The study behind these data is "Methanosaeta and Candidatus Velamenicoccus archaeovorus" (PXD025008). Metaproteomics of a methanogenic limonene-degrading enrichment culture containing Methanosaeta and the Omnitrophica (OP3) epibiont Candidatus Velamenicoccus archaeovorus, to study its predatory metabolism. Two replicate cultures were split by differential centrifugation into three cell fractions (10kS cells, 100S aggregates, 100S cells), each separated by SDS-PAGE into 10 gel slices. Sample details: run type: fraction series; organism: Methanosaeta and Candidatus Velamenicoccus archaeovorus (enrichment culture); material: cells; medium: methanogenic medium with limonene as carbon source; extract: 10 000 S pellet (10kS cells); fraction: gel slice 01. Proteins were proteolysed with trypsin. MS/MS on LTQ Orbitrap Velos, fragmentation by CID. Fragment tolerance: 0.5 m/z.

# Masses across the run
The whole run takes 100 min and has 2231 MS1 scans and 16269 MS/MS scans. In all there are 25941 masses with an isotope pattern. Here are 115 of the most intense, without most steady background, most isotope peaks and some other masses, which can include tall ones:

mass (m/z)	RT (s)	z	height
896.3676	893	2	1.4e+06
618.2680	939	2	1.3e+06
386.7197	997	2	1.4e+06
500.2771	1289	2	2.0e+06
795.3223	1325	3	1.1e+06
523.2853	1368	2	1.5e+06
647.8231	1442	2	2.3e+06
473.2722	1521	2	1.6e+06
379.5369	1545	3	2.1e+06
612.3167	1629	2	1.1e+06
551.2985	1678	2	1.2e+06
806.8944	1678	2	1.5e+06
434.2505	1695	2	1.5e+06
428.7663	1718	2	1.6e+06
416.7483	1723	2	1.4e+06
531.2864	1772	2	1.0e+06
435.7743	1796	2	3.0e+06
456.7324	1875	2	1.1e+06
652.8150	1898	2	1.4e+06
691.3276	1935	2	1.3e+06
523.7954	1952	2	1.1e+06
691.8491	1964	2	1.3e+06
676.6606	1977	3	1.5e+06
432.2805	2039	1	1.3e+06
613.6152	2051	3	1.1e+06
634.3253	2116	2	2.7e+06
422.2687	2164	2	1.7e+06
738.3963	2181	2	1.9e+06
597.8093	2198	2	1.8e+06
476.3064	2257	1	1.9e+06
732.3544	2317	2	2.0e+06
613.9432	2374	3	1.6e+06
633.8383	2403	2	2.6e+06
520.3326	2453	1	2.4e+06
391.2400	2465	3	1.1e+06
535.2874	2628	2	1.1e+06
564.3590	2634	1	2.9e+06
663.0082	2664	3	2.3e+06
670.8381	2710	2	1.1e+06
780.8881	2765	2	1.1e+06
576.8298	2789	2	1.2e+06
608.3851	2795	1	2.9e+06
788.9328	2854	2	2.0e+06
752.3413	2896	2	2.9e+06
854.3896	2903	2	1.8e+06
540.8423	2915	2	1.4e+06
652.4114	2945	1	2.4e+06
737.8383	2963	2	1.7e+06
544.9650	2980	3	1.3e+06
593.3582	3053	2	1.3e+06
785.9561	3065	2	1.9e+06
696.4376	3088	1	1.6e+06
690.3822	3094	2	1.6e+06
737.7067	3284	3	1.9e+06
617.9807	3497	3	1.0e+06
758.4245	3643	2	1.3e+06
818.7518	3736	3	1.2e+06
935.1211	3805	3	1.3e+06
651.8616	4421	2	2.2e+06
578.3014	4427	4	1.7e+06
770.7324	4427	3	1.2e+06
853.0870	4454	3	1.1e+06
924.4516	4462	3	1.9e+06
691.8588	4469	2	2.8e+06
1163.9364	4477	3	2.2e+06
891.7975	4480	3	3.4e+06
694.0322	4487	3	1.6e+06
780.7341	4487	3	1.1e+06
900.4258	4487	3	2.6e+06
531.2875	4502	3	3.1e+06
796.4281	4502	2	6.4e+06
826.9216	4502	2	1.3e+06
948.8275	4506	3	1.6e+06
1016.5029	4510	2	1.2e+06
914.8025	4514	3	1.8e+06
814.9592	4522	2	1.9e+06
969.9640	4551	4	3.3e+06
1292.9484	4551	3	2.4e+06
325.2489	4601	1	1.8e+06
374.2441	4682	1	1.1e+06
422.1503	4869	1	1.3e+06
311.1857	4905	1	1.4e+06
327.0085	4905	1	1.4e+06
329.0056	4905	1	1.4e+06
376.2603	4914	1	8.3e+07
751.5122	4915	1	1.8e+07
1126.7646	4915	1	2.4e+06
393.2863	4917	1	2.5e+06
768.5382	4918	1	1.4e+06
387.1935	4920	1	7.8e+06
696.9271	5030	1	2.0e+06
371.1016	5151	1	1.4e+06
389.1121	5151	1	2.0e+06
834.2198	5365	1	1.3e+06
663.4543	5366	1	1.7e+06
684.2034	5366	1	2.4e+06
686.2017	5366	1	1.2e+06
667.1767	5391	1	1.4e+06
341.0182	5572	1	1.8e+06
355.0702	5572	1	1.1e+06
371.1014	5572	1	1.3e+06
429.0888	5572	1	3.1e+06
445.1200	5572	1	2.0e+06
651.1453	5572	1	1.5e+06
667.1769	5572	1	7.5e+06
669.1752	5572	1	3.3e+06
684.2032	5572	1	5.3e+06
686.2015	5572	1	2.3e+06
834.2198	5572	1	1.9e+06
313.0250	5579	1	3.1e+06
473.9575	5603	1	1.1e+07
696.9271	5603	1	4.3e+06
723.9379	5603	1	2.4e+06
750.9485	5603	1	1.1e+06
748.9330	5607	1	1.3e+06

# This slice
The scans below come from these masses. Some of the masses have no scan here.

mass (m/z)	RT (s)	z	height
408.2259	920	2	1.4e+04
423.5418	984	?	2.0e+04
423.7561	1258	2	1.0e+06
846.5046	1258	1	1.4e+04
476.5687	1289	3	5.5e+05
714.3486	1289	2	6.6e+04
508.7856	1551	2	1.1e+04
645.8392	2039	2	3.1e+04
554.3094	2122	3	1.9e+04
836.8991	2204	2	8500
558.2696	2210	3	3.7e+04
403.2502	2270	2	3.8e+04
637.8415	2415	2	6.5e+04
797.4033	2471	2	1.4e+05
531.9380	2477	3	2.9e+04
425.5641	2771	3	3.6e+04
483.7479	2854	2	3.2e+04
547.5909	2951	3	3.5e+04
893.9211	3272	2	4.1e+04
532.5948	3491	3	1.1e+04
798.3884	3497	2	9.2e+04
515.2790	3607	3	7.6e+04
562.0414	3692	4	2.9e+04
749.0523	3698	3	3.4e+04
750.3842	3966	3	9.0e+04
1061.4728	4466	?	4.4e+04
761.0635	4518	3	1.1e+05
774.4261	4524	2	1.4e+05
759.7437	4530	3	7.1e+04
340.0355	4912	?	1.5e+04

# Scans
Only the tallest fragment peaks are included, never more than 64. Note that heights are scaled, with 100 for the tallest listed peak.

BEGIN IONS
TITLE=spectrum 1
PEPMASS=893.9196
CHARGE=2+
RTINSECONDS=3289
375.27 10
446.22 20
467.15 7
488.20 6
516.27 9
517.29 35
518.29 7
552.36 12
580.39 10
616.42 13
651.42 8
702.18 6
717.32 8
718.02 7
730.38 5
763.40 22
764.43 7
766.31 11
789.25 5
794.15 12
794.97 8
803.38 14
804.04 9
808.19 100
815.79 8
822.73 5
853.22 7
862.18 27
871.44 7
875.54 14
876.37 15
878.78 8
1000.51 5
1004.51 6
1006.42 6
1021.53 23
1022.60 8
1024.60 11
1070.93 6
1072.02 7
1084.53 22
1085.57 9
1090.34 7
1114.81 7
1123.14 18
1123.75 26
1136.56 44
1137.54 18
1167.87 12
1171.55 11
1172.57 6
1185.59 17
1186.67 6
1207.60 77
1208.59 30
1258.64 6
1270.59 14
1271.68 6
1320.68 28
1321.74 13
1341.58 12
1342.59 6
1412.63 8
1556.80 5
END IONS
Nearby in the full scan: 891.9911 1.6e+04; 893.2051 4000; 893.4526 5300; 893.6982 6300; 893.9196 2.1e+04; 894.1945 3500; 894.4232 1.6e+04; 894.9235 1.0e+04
Peak annotations:
y3 +AER	375.27
y4 +A	446.22
y5 +A	517.29
y6 +V	616.42
y7 +F	763.40
y9 +EE	1021.53
y10 +D	1136.56
y11 +A	1207.60
y12 +I	1320.68
b4	467.15
b5 +I	580.39
b6 +A	651.42
b7 +D	766.31
b9 +EE	1024.60
b10 +F	1171.55
b11 +V	1270.59
b12 +A	1341.58
b13 +A	1412.63
y8-NH3	875.54
y9-NH3	1004.51
b9-H2O	1006.42
a5	552.36
y5 isotope	518.29
y7 isotope	764.43
y9 isotope	1022.60
y10 isotope	1137.54
b10 isotope	1172.57
y11 isotope	1208.59
b11 isotope	1271.68
y12 isotope	1321.74
b12 isotope	1342.59
Leading candidate: VGYM(ox)IADEEFVAAAER [secure, 99%]

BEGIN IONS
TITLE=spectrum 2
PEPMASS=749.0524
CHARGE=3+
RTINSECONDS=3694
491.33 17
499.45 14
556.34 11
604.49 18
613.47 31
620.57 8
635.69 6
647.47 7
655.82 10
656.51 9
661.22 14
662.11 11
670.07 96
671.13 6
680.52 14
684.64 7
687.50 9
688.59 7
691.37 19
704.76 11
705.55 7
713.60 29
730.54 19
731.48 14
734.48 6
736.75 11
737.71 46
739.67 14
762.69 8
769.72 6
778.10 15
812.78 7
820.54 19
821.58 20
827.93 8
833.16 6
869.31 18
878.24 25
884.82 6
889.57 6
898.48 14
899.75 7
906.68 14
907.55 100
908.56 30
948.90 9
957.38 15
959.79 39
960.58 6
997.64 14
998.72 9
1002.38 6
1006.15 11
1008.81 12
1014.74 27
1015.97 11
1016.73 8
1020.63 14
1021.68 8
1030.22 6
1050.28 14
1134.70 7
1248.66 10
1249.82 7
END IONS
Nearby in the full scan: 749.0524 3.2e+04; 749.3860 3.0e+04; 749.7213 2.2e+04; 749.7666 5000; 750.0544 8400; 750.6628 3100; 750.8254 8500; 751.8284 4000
Peak annotations:
y5	491.33
y6 +L	604.49
y7 +S	691.37
y8 +E	820.54
y9 +S	907.55
y10 +L	1020.63
y11 +N	1134.70
y12 +N	1248.66
y16++	833.16
y19++ +HDV	1008.81
b6	680.52
b8 +AF	898.48
b9 +V	997.64
b9++	499.45
b10++ +N	556.34
b11++ +N	613.47
b12++ +L	670.07
b13++ +S	713.60
b14++ +E	778.10
b15++ +S	821.58
b16++ +L	878.24
b17++ +G	906.68
b18++ +T	957.38
b19++ +D	1014.74
b20++ +A	1050.28
y9-H2O	889.57
b7-NH3	734.48
y9 isotope	908.56
b9 isotope	998.72
y10 isotope	1021.68
y12 isotope	1249.82
Leading candidate: TKHDVVAFVNNLSESLGTDAK [secure, 99%]

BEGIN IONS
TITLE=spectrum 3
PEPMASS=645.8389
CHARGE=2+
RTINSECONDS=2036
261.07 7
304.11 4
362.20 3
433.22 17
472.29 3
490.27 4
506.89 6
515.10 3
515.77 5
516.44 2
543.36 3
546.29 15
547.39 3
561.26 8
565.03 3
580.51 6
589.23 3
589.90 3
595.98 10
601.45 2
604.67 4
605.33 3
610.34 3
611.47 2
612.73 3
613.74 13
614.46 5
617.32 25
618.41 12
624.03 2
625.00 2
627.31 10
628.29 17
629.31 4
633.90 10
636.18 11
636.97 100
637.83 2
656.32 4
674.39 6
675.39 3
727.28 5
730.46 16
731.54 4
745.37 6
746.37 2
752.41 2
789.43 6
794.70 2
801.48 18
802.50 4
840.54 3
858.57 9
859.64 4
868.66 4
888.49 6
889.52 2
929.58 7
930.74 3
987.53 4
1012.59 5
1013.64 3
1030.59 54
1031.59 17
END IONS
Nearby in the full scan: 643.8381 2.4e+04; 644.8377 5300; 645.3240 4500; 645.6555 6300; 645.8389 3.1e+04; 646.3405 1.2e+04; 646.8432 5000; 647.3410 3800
Peak annotations:
y2 +ER	304.11
y3 +E	433.22
y4 +I	546.29
y5 +A	617.32
y6 +L	730.46
y7 +A	801.48
y8 +Q	929.58
y9 +T	1030.59
b2 +IM(ox)	261.07
b3 +T	362.20
b4 +Q	490.27
b5 +A	561.26
b6 +L	674.39
b7 +A	745.37
b8 +I	858.57
b9 +E	987.53
y9-H2O	1012.59
b4-H2O	472.29
b5-H2O	543.36
b6-H2O	656.32
b8-H2O	840.54
precursor-H2O++	636.97
y4 isotope	547.39
y5 isotope	618.41
b6 isotope	675.39
y6 isotope	731.54
b7 isotope	746.37
y7 isotope	802.50
b8 isotope	859.64
y8 isotope	930.74
y9 isotope	1031.59
Leading candidate: IM(ox)TQALAIEER [secure, 99%]

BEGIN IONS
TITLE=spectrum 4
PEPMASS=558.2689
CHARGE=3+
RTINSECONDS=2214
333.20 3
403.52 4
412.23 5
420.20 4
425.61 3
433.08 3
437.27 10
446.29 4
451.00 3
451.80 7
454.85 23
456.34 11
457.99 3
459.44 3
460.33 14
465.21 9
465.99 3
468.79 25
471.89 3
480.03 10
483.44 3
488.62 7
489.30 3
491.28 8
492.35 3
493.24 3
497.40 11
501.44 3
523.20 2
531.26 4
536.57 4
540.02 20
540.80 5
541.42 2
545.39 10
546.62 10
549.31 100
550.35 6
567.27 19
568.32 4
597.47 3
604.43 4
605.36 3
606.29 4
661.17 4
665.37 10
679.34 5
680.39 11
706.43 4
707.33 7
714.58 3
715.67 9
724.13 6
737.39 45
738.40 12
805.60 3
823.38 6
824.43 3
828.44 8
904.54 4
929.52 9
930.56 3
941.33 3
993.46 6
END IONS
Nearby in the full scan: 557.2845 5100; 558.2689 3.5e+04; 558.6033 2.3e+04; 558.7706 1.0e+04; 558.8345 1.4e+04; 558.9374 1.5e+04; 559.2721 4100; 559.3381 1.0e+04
Peak annotations:
y3 +EGK	333.20
y5 +SF	567.27
y6 +I	680.39
y7 +G	737.39
y10++ +QNL	546.62
y13++ +EHA	715.67
b7	823.38
b7++	412.23
b8++ +L	468.79
b9 +G	993.46
b9++	497.40
y5-H2O	549.31
y5 isotope	568.32
y7 isotope	738.40
b7 isotope	824.43
Leading candidate: NEEHAQNLGISFEGK [secure, 99%]

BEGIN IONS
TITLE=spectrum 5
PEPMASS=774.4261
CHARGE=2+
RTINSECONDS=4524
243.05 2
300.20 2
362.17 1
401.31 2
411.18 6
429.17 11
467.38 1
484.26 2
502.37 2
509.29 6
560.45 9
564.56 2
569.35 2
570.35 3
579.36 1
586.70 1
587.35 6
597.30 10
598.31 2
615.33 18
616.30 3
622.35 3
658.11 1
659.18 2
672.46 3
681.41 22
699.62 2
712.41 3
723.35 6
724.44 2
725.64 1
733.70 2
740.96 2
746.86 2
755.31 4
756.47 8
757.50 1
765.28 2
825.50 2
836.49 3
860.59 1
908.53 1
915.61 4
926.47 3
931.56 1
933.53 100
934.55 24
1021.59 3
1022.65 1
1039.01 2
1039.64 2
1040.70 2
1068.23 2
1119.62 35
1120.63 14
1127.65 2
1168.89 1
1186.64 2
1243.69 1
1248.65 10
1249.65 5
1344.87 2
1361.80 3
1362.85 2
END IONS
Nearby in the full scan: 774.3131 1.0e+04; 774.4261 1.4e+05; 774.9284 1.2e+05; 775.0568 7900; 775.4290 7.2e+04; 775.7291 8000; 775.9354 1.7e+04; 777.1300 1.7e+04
Peak annotations:
y5	509.29
y6 +I	622.35
y7 +T	723.35
y8 +L	836.49
y9 +P	933.53
y10 +W	1119.62
y10++	560.45
y11 +E	1248.65
y12 +L	1361.80
y12++	681.41
b3 +SVL	300.20
b4 +E	429.17
b5 +W	615.33
b6 +P	712.41
b7 +L	825.50
b8 +T	926.47
b9 +I	1039.64
b10 +F	1186.64
b11 +G	1243.69
y9-H2O	915.61
y12-H2O++	672.46
b4-H2O	411.18
b5-H2O	597.30
b9-H2O	1021.59
a5	587.35
b5-H2O isotope	598.31
b5 isotope	616.30
y7 isotope	724.44
y9 isotope	934.55
b9-H2O isotope	1022.65
b9 isotope	1040.70
y10 isotope	1120.63
y11 isotope	1249.65
y12 isotope	1362.85
Leading candidate: SVLEWPLTIFGTGK [secure, 99%]

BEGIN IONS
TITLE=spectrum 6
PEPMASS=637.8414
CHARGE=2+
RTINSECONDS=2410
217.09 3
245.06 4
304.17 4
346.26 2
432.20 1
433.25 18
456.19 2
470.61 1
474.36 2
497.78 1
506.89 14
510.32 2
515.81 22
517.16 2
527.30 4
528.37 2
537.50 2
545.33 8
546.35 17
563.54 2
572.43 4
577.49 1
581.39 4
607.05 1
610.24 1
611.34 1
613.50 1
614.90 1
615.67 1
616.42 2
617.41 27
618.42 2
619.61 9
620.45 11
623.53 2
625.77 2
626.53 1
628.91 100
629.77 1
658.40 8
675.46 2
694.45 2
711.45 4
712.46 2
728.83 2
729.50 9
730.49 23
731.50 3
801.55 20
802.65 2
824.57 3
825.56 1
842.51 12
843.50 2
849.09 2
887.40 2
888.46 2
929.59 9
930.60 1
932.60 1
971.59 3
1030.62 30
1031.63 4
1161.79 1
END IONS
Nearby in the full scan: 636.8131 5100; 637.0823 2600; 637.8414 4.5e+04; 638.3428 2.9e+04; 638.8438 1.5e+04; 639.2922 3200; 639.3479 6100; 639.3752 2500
Relative to scan 3, the neutral mass is about 15.99 Da lighter. Recurring here: that scan's y2, y3, y4, y5, y6, y7, y8 and y9. Shifted by that mass: that scan's b2 to 245.06, b5 to 545.33, b6 to 658.40, b7 to 729.50, b8 to 842.51.
Peak annotations:
y2 +ER	304.17
y3 +E	433.25
y4 +I	546.35
y5 +A	617.41
y6 +L	730.49
y7 +A	801.55
y8 +Q	929.59
y9 +T	1030.62
y9++	515.81
y10++ +M	581.39
b2 +IM	245.06
b5 +TQA	545.33
b6 +L	658.40
b7 +A	729.50
b8 +I	842.51
b9 +E	971.59
y9-H2O++	506.89
y10-H2O++	572.43
b4-H2O	456.19
b5-H2O	527.30
b7-H2O	711.45
b8-H2O	824.57
a2	217.09
precursor-H2O++	628.91
y5 isotope	618.42
y6 isotope	731.50
y7 isotope	802.65
b8 isotope	843.50
y8 isotope	930.60
y9 isotope	1031.63
Leading candidate: IMTQALAIEER [secure, 99%]

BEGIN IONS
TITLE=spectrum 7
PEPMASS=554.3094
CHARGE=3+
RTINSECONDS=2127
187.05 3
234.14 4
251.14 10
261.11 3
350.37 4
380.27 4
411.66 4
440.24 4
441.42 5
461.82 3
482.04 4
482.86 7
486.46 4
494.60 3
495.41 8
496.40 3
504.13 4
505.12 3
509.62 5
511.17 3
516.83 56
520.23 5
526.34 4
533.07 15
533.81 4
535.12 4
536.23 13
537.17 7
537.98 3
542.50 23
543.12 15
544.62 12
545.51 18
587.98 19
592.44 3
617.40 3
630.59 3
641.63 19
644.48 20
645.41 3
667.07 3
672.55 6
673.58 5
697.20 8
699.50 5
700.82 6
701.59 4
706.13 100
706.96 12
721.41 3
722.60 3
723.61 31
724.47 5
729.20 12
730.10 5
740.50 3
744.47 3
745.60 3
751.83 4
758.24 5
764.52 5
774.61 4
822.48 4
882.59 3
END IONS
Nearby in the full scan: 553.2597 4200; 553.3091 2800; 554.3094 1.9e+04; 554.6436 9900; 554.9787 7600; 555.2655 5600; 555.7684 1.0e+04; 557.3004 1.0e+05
Peak annotations:
y2 +NK	261.11
y7	744.47
y12++	641.63
y13++ +E	706.13
y14++ +H	774.61
y14+++	516.83
b2 +LH	251.14
b3 +E	380.27
b11++	587.98
b12++ +I	644.48
Leading candidate: LHEGRPNIADAIINK [probable, 95%]

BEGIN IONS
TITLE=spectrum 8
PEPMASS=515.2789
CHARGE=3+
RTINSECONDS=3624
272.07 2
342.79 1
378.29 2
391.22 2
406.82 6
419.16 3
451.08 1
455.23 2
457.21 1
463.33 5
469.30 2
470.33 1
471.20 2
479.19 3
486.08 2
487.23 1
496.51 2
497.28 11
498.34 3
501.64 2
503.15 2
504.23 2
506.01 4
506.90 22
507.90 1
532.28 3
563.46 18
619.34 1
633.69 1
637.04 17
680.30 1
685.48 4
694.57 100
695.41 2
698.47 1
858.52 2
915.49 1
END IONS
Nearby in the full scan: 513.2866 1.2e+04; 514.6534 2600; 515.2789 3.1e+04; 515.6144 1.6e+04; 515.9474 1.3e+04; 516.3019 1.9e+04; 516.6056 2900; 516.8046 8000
Peak annotations:
y8++	406.82
y10++ +SL	506.90
y11++ +I	563.46
y12++ +F	637.04
y13++ +D	694.57
y14+++ +V	496.51
b3 +GVD	272.07
b4 +F	419.16
b5 +I	532.28
Leading candidate: GVDFISLGALTHSAR [secure, 99%]

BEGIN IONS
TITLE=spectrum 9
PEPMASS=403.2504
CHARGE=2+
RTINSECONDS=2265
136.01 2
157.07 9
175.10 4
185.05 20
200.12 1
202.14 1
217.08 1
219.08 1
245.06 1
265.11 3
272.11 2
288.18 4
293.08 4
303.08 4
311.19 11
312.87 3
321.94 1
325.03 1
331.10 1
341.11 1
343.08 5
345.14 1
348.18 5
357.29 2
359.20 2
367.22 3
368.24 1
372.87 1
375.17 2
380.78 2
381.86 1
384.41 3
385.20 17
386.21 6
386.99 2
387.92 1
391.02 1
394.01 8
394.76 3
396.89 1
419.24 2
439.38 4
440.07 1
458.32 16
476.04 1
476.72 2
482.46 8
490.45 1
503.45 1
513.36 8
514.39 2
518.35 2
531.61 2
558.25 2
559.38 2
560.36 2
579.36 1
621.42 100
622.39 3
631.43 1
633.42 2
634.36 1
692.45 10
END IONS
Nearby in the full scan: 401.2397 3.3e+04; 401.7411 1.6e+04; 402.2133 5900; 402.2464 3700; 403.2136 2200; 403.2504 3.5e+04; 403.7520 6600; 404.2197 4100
Peak annotations:
y1 +R	175.10
y2 +L	288.18
y4 +GI	458.32
y5 +Y	621.42
y5++	311.19
y6 +A	692.45
b2 +IA	185.05
b3 +Y	348.18
b5 +GI	518.35
y1-H2O or a2	157.07
precursor-H2O++	394.01
imm Y	136.01
y5 isotope	622.39
Leading candidate: IAYGILR [secure, 98%]

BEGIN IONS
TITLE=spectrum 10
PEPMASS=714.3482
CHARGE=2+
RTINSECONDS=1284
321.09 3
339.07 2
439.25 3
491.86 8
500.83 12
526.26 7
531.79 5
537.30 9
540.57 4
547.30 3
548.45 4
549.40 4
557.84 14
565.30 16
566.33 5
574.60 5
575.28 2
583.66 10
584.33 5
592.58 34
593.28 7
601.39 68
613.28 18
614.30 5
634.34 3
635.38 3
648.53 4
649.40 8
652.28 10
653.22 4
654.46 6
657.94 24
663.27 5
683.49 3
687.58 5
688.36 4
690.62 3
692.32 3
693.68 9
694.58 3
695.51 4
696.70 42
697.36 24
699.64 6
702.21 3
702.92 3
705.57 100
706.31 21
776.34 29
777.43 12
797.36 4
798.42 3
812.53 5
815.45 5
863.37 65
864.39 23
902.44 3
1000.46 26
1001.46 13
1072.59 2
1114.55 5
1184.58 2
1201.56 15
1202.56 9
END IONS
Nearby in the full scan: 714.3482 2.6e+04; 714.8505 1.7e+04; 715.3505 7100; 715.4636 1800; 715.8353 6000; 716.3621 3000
Peak annotations:
y3 +TYR	439.25
y4 +S	526.26
y5 +S	613.28
y6 +Y	776.34
y7 +S	863.37
y8 +H	1000.46
y8++	500.83
y9 +N	1114.55
y9++	557.84
y10 +S	1201.56
y10++	601.39
y11++ +L	657.94
b5	565.30
b6 +S	652.28
b7 +Y	815.45
b8 +S	902.44
y2-NH3	321.09
y8-H2O++	491.86
y10-NH3	1184.58
b5-H2O	547.30
b6-H2O	634.34
b7-H2O	797.36
b10-H2O	1072.59
a5	537.30
precursor-H2O++	705.57
precursor-NH3++	706.31
b5 isotope	566.33
y5 isotope	614.30
b6 isotope	653.22
y6 isotope	777.43
y7 isotope	864.39
y8 isotope	1001.46
y10 isotope	1202.56
Leading candidate: LLSNHSYSSTYR [secure, 99%]

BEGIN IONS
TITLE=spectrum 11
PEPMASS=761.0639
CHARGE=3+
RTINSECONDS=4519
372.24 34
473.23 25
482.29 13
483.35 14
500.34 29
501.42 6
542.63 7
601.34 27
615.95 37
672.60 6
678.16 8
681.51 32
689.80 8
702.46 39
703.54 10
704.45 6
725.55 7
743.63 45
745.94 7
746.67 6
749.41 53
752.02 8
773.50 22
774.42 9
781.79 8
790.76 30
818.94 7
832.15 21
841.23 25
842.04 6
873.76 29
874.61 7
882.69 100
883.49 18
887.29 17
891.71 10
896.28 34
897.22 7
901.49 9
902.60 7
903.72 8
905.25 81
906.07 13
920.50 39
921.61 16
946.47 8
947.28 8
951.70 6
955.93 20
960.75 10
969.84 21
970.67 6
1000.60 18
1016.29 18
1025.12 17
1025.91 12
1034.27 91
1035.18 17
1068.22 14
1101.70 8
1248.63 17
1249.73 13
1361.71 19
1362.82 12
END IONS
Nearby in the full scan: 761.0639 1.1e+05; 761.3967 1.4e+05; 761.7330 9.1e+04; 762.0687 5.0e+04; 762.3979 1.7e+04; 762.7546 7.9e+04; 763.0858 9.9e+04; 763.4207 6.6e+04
Peak annotations:
y3 +PQK	372.24
y4 +Q	500.34
y5 +T	601.34
y6 +T	702.46
y7 +A	773.50
y8 +F	920.50
y16++	905.25
y17++ +E	969.84
y18++ +E	1034.27
b4	473.23
b8	901.49
b9 +V	1000.60
b10 +T	1101.70
b11 +F	1248.63
b12 +I	1361.71
b12++	681.51
b14++ +FA	790.76
b15++ +T	841.23
b16++ +T	891.71
b17++ +Q	955.93
b19++ +PQ	1068.22
y4-H2O	482.29
y4-NH3	483.35
y17-H2O++	960.75
y18-H2O++	1025.12
b11-H2O++	615.95
b12-H2O++	672.60
b13-H2O++	745.94
b15-H2O++	832.15
b16-H2O++	882.69
b17-H2O++	946.47
y4 isotope	501.42
y6 isotope	703.54
y7 isotope	774.42
y8 isotope	921.61
b11 isotope	1249.73
b12 isotope	1362.82
Leading candidate: TLEEPPSFVTFIFATTQPQK [secure, 99%]

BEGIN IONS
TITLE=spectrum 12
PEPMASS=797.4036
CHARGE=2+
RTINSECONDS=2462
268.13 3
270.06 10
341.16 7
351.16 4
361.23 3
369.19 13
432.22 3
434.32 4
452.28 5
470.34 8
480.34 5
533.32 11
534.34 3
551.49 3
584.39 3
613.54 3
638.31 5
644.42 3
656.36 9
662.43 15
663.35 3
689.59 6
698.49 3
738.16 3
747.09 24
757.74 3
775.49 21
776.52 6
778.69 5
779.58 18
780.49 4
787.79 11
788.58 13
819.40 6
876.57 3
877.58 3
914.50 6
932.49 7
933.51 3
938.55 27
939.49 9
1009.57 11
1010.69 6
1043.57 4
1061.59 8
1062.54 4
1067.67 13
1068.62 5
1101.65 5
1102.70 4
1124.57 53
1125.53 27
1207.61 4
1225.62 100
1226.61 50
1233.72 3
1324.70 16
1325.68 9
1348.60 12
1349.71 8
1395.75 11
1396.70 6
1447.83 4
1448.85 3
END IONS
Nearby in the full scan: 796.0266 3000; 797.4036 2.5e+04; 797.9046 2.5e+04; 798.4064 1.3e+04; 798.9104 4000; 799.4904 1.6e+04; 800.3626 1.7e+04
Peak annotations:
y3 +DVK	361.23
y4 +A	432.22
y5 +T	533.32
y6 +E	662.43
y7 +L	775.49
y8 +Y	938.55
y9 +E	1067.67
y10 +G	1124.57
y11 +T	1225.62
y11++	613.54
y12 +V	1324.70
y13 +A	1395.75
y13++	698.49
y14++ +P	747.09
b3 +TPA	270.06
b4 +V	369.19
b5 +T	470.34
b7 +GE	656.36
b8 +Y	819.40
b9 +L	932.49
b10 +E	1061.59
b12 +TA	1233.72
b13 +D	1348.60
b14 +V	1447.83
y6-H2O	644.42
y11-H2O	1207.61
b4-H2O	351.16
b5-H2O	452.28
b7-H2O	638.31
b9-H2O	914.50
b10-H2O	1043.57
a4	341.16
precursor-H2O++	788.58
y6 isotope	663.35
y7 isotope	776.52
b9 isotope	933.51
y8 isotope	939.49
b10 isotope	1062.54
y9 isotope	1068.62
y10 isotope	1125.53
y11 isotope	1226.61
y12 isotope	1325.68
b13 isotope	1349.71
y13 isotope	1396.70
b14 isotope	1448.85
Leading candidate: TPAVTGEYLETADVK [secure, 99%]

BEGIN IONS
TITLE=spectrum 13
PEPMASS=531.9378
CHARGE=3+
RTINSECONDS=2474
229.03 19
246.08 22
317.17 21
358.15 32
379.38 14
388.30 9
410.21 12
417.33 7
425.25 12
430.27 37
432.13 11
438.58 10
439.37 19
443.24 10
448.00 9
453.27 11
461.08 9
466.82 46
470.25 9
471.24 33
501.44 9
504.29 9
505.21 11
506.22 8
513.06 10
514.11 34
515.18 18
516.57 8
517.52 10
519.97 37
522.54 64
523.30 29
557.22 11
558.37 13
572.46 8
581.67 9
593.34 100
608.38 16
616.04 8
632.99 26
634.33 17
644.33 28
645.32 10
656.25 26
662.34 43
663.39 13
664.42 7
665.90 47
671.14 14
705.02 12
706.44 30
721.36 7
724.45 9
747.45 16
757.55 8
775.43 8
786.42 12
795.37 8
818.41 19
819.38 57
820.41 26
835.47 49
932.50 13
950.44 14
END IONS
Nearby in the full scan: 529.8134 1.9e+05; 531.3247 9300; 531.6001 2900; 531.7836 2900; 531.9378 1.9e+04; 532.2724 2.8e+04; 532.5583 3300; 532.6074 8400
Same neutral mass as scan 12, in a different charge state and at about the same time. Shared peaks include that scan's b5, b7, b8, b9, y4, y6 and y7.
Peak annotations:
y2 +VK	246.08
y4 +AD	432.13
y6 +ET	662.34
y7 +L	775.43
y7++	388.30
b5	470.25
b7 +GE	656.25
b8 +Y	819.38
b8++	410.21
b9 +L	932.50
b9++	466.82
b11++ +ET	581.67
b14++ +ADV	724.45
y6-H2O	644.33
b10-H2O++	522.54
b12-H2O++	608.38
b13-H2O++	665.90
y6-H2O isotope	645.32
y6 isotope	663.39
b8 isotope	820.41
Leading candidate: TPAVTGEYLETADVK [probable, 90%]

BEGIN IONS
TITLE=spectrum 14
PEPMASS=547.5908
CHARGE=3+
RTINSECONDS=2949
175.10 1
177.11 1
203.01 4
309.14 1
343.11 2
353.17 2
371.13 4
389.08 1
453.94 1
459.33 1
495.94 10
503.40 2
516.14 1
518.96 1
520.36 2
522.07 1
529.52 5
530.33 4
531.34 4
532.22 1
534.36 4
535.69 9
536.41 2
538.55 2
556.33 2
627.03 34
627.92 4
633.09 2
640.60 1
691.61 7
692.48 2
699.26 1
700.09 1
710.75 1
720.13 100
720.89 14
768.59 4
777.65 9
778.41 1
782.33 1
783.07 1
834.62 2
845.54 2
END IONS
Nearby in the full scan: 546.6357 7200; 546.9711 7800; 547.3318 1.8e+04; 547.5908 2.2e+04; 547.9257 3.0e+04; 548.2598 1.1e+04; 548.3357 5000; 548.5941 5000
Peak annotations:
y4	556.33
y7++ +RDY	495.94
y9++ +YV	627.03
y10++ +E	691.61
y11++ +G	720.13
y12++ +D	777.65
b2 +SD	203.01
y12-H2O++	768.59
b4-H2O	371.13
Leading candidate: SDGEYVRDYFYVK [secure, 98%]

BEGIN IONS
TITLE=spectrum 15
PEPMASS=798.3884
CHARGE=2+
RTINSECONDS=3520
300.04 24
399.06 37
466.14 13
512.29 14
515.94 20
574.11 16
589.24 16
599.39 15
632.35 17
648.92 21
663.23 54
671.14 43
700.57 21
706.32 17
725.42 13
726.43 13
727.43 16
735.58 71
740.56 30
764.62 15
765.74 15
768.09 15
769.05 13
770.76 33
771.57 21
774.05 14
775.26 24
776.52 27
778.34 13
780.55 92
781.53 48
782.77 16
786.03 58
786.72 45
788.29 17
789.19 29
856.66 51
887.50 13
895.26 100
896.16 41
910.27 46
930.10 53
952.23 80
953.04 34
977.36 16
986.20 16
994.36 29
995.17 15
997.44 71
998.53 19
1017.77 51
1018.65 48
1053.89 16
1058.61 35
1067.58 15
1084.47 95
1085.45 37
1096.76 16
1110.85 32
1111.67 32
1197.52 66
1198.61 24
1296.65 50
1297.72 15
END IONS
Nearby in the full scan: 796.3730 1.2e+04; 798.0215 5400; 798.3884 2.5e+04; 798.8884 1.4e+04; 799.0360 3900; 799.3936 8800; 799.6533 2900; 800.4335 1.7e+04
Peak annotations:
y5	632.35
y7 +DY	910.27
y8 +S	997.44
y9 +S	1084.47
y10 +L	1197.52
y11 +V	1296.65
y11++	648.92
b2 +LW	300.04
b4 +VL	512.29
b5 +S	599.39
y6-NH3	778.34
precursor-H2O++	789.19
y8 isotope	998.53
y9 isotope	1085.45
y10 isotope	1198.61
y11 isotope	1297.72
Leading candidate: LWVLSSDYNEDVR [secure, 99%]

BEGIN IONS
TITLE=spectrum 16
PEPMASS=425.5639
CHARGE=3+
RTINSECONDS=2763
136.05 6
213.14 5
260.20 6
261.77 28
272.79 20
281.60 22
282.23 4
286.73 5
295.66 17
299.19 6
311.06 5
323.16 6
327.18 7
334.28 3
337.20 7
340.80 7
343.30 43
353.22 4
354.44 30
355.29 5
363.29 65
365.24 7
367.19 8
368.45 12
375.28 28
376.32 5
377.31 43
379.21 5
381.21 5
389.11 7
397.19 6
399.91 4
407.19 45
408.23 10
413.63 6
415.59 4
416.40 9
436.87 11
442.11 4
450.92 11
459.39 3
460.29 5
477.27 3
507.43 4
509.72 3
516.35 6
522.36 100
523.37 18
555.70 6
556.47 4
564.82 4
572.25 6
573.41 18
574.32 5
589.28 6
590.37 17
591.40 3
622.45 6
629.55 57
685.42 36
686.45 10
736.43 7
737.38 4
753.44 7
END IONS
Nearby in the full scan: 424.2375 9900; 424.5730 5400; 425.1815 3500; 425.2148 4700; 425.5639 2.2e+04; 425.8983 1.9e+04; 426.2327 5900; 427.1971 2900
Peak annotations:
y3 +IDK	375.28
y4 +F	522.36
y4++	261.77
y5 +Y	685.42
y5++	343.30
y6++ +L	399.91
b4	477.27
b5 +L	590.37
b5++	295.66
b6 +Y	753.44
b6++	377.31
b7++ +F	450.92
b8++ +I	507.43
b4-NH3	460.29
b6-H2O++	368.45
imm Y	136.05
y3 isotope	376.32
y4 isotope	523.37
b5 isotope	591.40
y5 isotope	686.45
Leading candidate: QKGYLYFIDK [secure, 99%]

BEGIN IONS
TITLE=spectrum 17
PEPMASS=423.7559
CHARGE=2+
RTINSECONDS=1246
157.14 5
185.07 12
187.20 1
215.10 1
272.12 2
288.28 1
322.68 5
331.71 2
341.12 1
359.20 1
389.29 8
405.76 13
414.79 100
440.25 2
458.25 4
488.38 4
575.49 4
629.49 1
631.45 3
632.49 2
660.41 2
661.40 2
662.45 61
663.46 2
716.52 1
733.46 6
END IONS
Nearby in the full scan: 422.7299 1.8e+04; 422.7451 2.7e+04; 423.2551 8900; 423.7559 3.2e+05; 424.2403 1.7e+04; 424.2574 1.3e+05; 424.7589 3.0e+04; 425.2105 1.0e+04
Peak annotations:
y2 +IR	288.28
y3 +T	389.29
y4 +V	488.38
y5 +S	575.49
y6 +S	662.45
y6++	331.71
y7 +A	733.46
b2 +IA	185.07
b3 +S	272.12
b4 +S	359.20
b5 +V	458.25
b5-H2O	440.25
precursor-H2O++	414.79
y6 isotope	663.46
Leading candidate: IASSVTIR [secure, 99%]

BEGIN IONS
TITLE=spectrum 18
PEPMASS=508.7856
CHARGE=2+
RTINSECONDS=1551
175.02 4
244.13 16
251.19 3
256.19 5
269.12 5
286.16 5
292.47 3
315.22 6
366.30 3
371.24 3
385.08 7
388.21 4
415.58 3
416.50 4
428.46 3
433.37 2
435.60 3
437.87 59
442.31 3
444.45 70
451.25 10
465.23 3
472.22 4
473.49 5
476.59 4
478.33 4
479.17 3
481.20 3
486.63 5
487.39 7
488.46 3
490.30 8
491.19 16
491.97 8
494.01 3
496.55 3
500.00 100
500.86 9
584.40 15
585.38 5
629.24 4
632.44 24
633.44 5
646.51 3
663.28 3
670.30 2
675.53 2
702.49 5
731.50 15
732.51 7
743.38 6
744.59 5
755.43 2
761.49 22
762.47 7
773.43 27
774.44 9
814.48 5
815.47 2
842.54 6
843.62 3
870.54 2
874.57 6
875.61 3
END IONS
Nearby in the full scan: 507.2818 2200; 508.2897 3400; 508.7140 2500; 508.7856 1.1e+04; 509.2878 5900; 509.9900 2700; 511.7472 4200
Peak annotations:
y3 +NVR	388.21
y4 +V	487.39
y4++	244.13
y5 +P	584.40
y6 +F	731.50
y7++ +R	444.45
b2 +ER	286.16
b3 +F	433.37
b6 +PVN	743.38
b7 +V	842.54
y2-H2O	256.19
y3-NH3	371.24
y7-NH3	870.54
b2-NH3	269.12
a7	814.48
precursor-H2O++	500.00
y4 isotope	488.46
y5 isotope	585.38
y6 isotope	732.51
b7 isotope	843.62
Leading candidate: ERFPVNVR [probable, 90%]

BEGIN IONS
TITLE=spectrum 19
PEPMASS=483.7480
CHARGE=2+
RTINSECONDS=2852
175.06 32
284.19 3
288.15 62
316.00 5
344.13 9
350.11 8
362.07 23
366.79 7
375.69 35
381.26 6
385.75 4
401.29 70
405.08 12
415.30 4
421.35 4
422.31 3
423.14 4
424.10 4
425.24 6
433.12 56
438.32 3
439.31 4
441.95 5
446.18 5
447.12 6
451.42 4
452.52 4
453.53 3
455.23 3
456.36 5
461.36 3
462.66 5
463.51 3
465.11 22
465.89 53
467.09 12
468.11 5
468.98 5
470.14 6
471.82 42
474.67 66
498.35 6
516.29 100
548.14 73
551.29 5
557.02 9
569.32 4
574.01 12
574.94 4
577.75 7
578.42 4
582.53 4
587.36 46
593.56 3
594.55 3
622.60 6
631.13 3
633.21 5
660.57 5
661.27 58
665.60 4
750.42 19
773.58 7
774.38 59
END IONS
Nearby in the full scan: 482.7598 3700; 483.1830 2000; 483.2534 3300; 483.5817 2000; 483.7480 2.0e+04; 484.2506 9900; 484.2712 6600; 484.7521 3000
Peak annotations:
y1 +R	175.06
y2 +L	288.15
y3 +L	401.29
y4 +D	516.29
y5 +A	587.36
y6 +Y	750.42
y6++	375.69
y4-H2O	498.35
y5-H2O	569.32
b3-H2O	362.07
b4-H2O	433.12
b6-H2O	661.27
b7-H2O	774.38
a4	423.14
precursor-H2O++	474.67
Leading candidate: ESYADLLR [secure, 99%]

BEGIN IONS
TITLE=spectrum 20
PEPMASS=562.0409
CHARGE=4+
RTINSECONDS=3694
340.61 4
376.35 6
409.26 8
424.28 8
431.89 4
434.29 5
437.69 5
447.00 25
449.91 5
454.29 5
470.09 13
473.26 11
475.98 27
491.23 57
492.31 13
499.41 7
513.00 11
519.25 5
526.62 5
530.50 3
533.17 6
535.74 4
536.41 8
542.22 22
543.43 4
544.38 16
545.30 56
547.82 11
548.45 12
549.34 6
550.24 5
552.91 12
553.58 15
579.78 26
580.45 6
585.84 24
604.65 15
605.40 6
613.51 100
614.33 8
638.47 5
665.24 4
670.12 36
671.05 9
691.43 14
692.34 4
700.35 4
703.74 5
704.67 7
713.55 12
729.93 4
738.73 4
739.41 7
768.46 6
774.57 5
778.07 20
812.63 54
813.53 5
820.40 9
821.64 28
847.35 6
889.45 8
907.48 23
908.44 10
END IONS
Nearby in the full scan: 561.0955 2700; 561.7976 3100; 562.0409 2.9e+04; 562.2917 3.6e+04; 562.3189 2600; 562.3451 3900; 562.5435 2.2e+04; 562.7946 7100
Same neutral mass as scan 2, in a different charge state and at about the same time. The peaks in common include that scan's b12++, b13++, b14++, b15++, y5, y7, y8 and y9.
Peak annotations:
y4	434.29
y5 +G	491.23
y7 +SL	691.43
y8 +E	820.40
y9 +S	907.48
b11++	613.51
b12++ +L	670.12
b13++ +S	713.55
b14++ +E	778.07
b15++ +S	821.64
b16+++ +L	585.84
y5-H2O	473.26
y9-H2O	889.45
b15-H2O++	812.63
y5 isotope	492.31
y7 isotope	692.34
y9 isotope	908.44
Leading candidate: TKHDVVAFVNNLSESLGTDAK [secure, 99%]

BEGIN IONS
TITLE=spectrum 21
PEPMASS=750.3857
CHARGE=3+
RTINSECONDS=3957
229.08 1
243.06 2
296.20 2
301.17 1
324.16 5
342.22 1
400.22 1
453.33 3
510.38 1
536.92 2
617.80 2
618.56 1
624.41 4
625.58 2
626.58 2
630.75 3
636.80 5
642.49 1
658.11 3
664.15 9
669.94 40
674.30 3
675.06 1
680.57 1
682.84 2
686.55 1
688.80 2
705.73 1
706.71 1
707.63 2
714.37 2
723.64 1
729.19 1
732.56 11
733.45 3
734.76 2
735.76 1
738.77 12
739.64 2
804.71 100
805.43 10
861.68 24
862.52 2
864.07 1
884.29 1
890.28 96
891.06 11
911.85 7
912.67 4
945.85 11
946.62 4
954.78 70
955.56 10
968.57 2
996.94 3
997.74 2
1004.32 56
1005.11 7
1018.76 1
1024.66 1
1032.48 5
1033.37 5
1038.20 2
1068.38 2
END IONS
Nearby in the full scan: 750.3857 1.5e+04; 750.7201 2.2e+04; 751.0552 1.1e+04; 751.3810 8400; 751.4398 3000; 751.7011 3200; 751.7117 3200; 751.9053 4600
Peak annotations:
y11++	674.30
y13++ +PY	804.71
y14++ +N	861.68
y15++ +G	890.28
y16++ +E	954.78
y16+++	636.80
y17++ +V	1004.32
y17+++	669.94
b3-H2O	324.16
b4-H2O	453.33
b6-H2O	624.41
y17-NH3+++ or y17-H2O+++	664.15
y16-H2O++ or y16-NH3++	945.85
Leading candidate: EIVEGNPYLDQVIVFDKDR [secure, 99%]

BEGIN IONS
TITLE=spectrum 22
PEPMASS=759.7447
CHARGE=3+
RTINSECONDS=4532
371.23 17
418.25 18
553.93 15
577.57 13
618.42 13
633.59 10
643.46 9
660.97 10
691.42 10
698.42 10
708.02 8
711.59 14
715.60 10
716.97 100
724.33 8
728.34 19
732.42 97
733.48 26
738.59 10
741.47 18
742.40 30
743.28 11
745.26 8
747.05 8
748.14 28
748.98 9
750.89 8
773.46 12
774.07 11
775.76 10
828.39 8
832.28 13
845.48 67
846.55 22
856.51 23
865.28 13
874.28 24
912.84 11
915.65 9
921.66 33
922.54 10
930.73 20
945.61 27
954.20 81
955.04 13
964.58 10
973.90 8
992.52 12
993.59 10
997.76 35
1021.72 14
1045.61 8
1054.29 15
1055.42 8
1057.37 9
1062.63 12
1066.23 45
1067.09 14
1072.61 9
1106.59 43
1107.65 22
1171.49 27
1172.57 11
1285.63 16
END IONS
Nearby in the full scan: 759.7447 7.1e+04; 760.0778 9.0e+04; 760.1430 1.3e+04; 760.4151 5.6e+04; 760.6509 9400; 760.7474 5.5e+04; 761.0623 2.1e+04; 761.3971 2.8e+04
Peak annotations:
y4	418.25
y6 +SL	618.42
y7 +N	732.42
y8 +I	845.48
y9 +F	992.52
y10 +N	1106.59
y10++	553.93
y13++ +DTV	711.59
y15++ +LQ	832.28
y17++ +PM(ox)	954.20
y18++ +S	997.76
y19++ +L	1054.29
b4	371.23
b7 +PM(ox)L	728.34
b8 +Q	856.51
b10 +DT	1072.61
b11 +V	1171.49
b12 +N	1285.63
b12++	643.46
b13++ +F	716.97
b14++ +I	773.46
b17++ +NSL	930.73
b18++ +S	973.90
b20++ +LA	1066.23
b13-H2O++	708.02
b17-H2O++	921.66
b19-H2O++	1021.72
y7 isotope	733.48
y8 isotope	846.55
y9 isotope	993.59
y10 isotope	1107.65
b11 isotope	1172.57
Leading candidate: GLLSPM(ox)LQDTVNFINSLSLAK [secure, 99%]

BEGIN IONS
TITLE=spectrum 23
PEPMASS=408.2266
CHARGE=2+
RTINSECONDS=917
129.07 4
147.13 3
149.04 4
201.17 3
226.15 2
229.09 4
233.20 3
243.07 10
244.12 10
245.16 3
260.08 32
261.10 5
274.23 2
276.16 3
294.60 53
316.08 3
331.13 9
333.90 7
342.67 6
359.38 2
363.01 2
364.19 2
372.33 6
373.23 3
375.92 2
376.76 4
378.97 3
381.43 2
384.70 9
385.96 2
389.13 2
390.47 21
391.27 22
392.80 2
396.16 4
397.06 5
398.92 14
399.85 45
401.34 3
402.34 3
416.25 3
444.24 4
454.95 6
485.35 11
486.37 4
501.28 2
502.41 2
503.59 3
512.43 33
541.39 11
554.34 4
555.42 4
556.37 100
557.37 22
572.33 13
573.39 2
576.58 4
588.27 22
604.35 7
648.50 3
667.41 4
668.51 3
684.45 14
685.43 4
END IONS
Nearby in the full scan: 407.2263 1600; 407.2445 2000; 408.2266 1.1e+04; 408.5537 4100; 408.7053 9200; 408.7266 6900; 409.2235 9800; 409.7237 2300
Peak annotations:
y1 +K	147.13
y3 +QP	372.33
y4 +L	485.35
y5 +A	556.37
y6 +Q	684.45
b2 +MQ	260.08
b3 +A	331.13
b4 +L	444.24
b5 +Q	572.33
y2-H2O	226.15
y6-NH3	667.41
b2-NH3	243.07
b5-H2O	554.34
y4 isotope	486.37
y5 isotope	557.37
b5 isotope	573.39
y6 isotope	685.43
Leading candidate: MQALQPK [secure, 99%]

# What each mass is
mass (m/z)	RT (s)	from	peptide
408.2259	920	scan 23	MQALQPK
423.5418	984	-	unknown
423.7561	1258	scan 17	IASSVTIR
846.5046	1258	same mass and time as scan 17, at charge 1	IASSVTIR
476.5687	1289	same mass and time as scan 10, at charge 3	LLSNHSYSSTYR
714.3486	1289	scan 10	LLSNHSYSSTYR
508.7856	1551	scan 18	ERFPVNVR
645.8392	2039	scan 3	IM(ox)TQALAIEER
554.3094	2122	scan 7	LHEGRPNIADAIINK
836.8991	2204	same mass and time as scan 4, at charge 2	NEEHAQNLGISFEGK
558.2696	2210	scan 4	NEEHAQNLGISFEGK
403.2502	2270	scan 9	IAYGILR
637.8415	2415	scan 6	IMTQALAIEER
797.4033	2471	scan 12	TPAVTGEYLETADVK
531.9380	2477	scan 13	TPAVTGEYLETADVK
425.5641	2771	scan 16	QKGYLYFIDK
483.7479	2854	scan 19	ESYADLLR
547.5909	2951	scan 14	SDGEYVRDYFYVK
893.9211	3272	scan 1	VGYM(ox)IADEEFVAAAER
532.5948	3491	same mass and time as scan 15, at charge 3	LWVLSSDYNEDVR
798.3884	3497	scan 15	LWVLSSDYNEDVR
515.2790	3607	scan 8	GVDFISLGALTHSAR
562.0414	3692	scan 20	TKHDVVAFVNNLSESLGTDAK
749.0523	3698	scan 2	TKHDVVAFVNNLSESLGTDAK
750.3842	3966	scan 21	EIVEGNPYLDQVIVFDKDR
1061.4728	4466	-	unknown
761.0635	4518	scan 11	TLEEPPSFVTFIFATTQPQK
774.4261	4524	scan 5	SVLEWPLTIFGTGK
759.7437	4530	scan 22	GLLSPM(ox)LQDTVNFINSLSLAK
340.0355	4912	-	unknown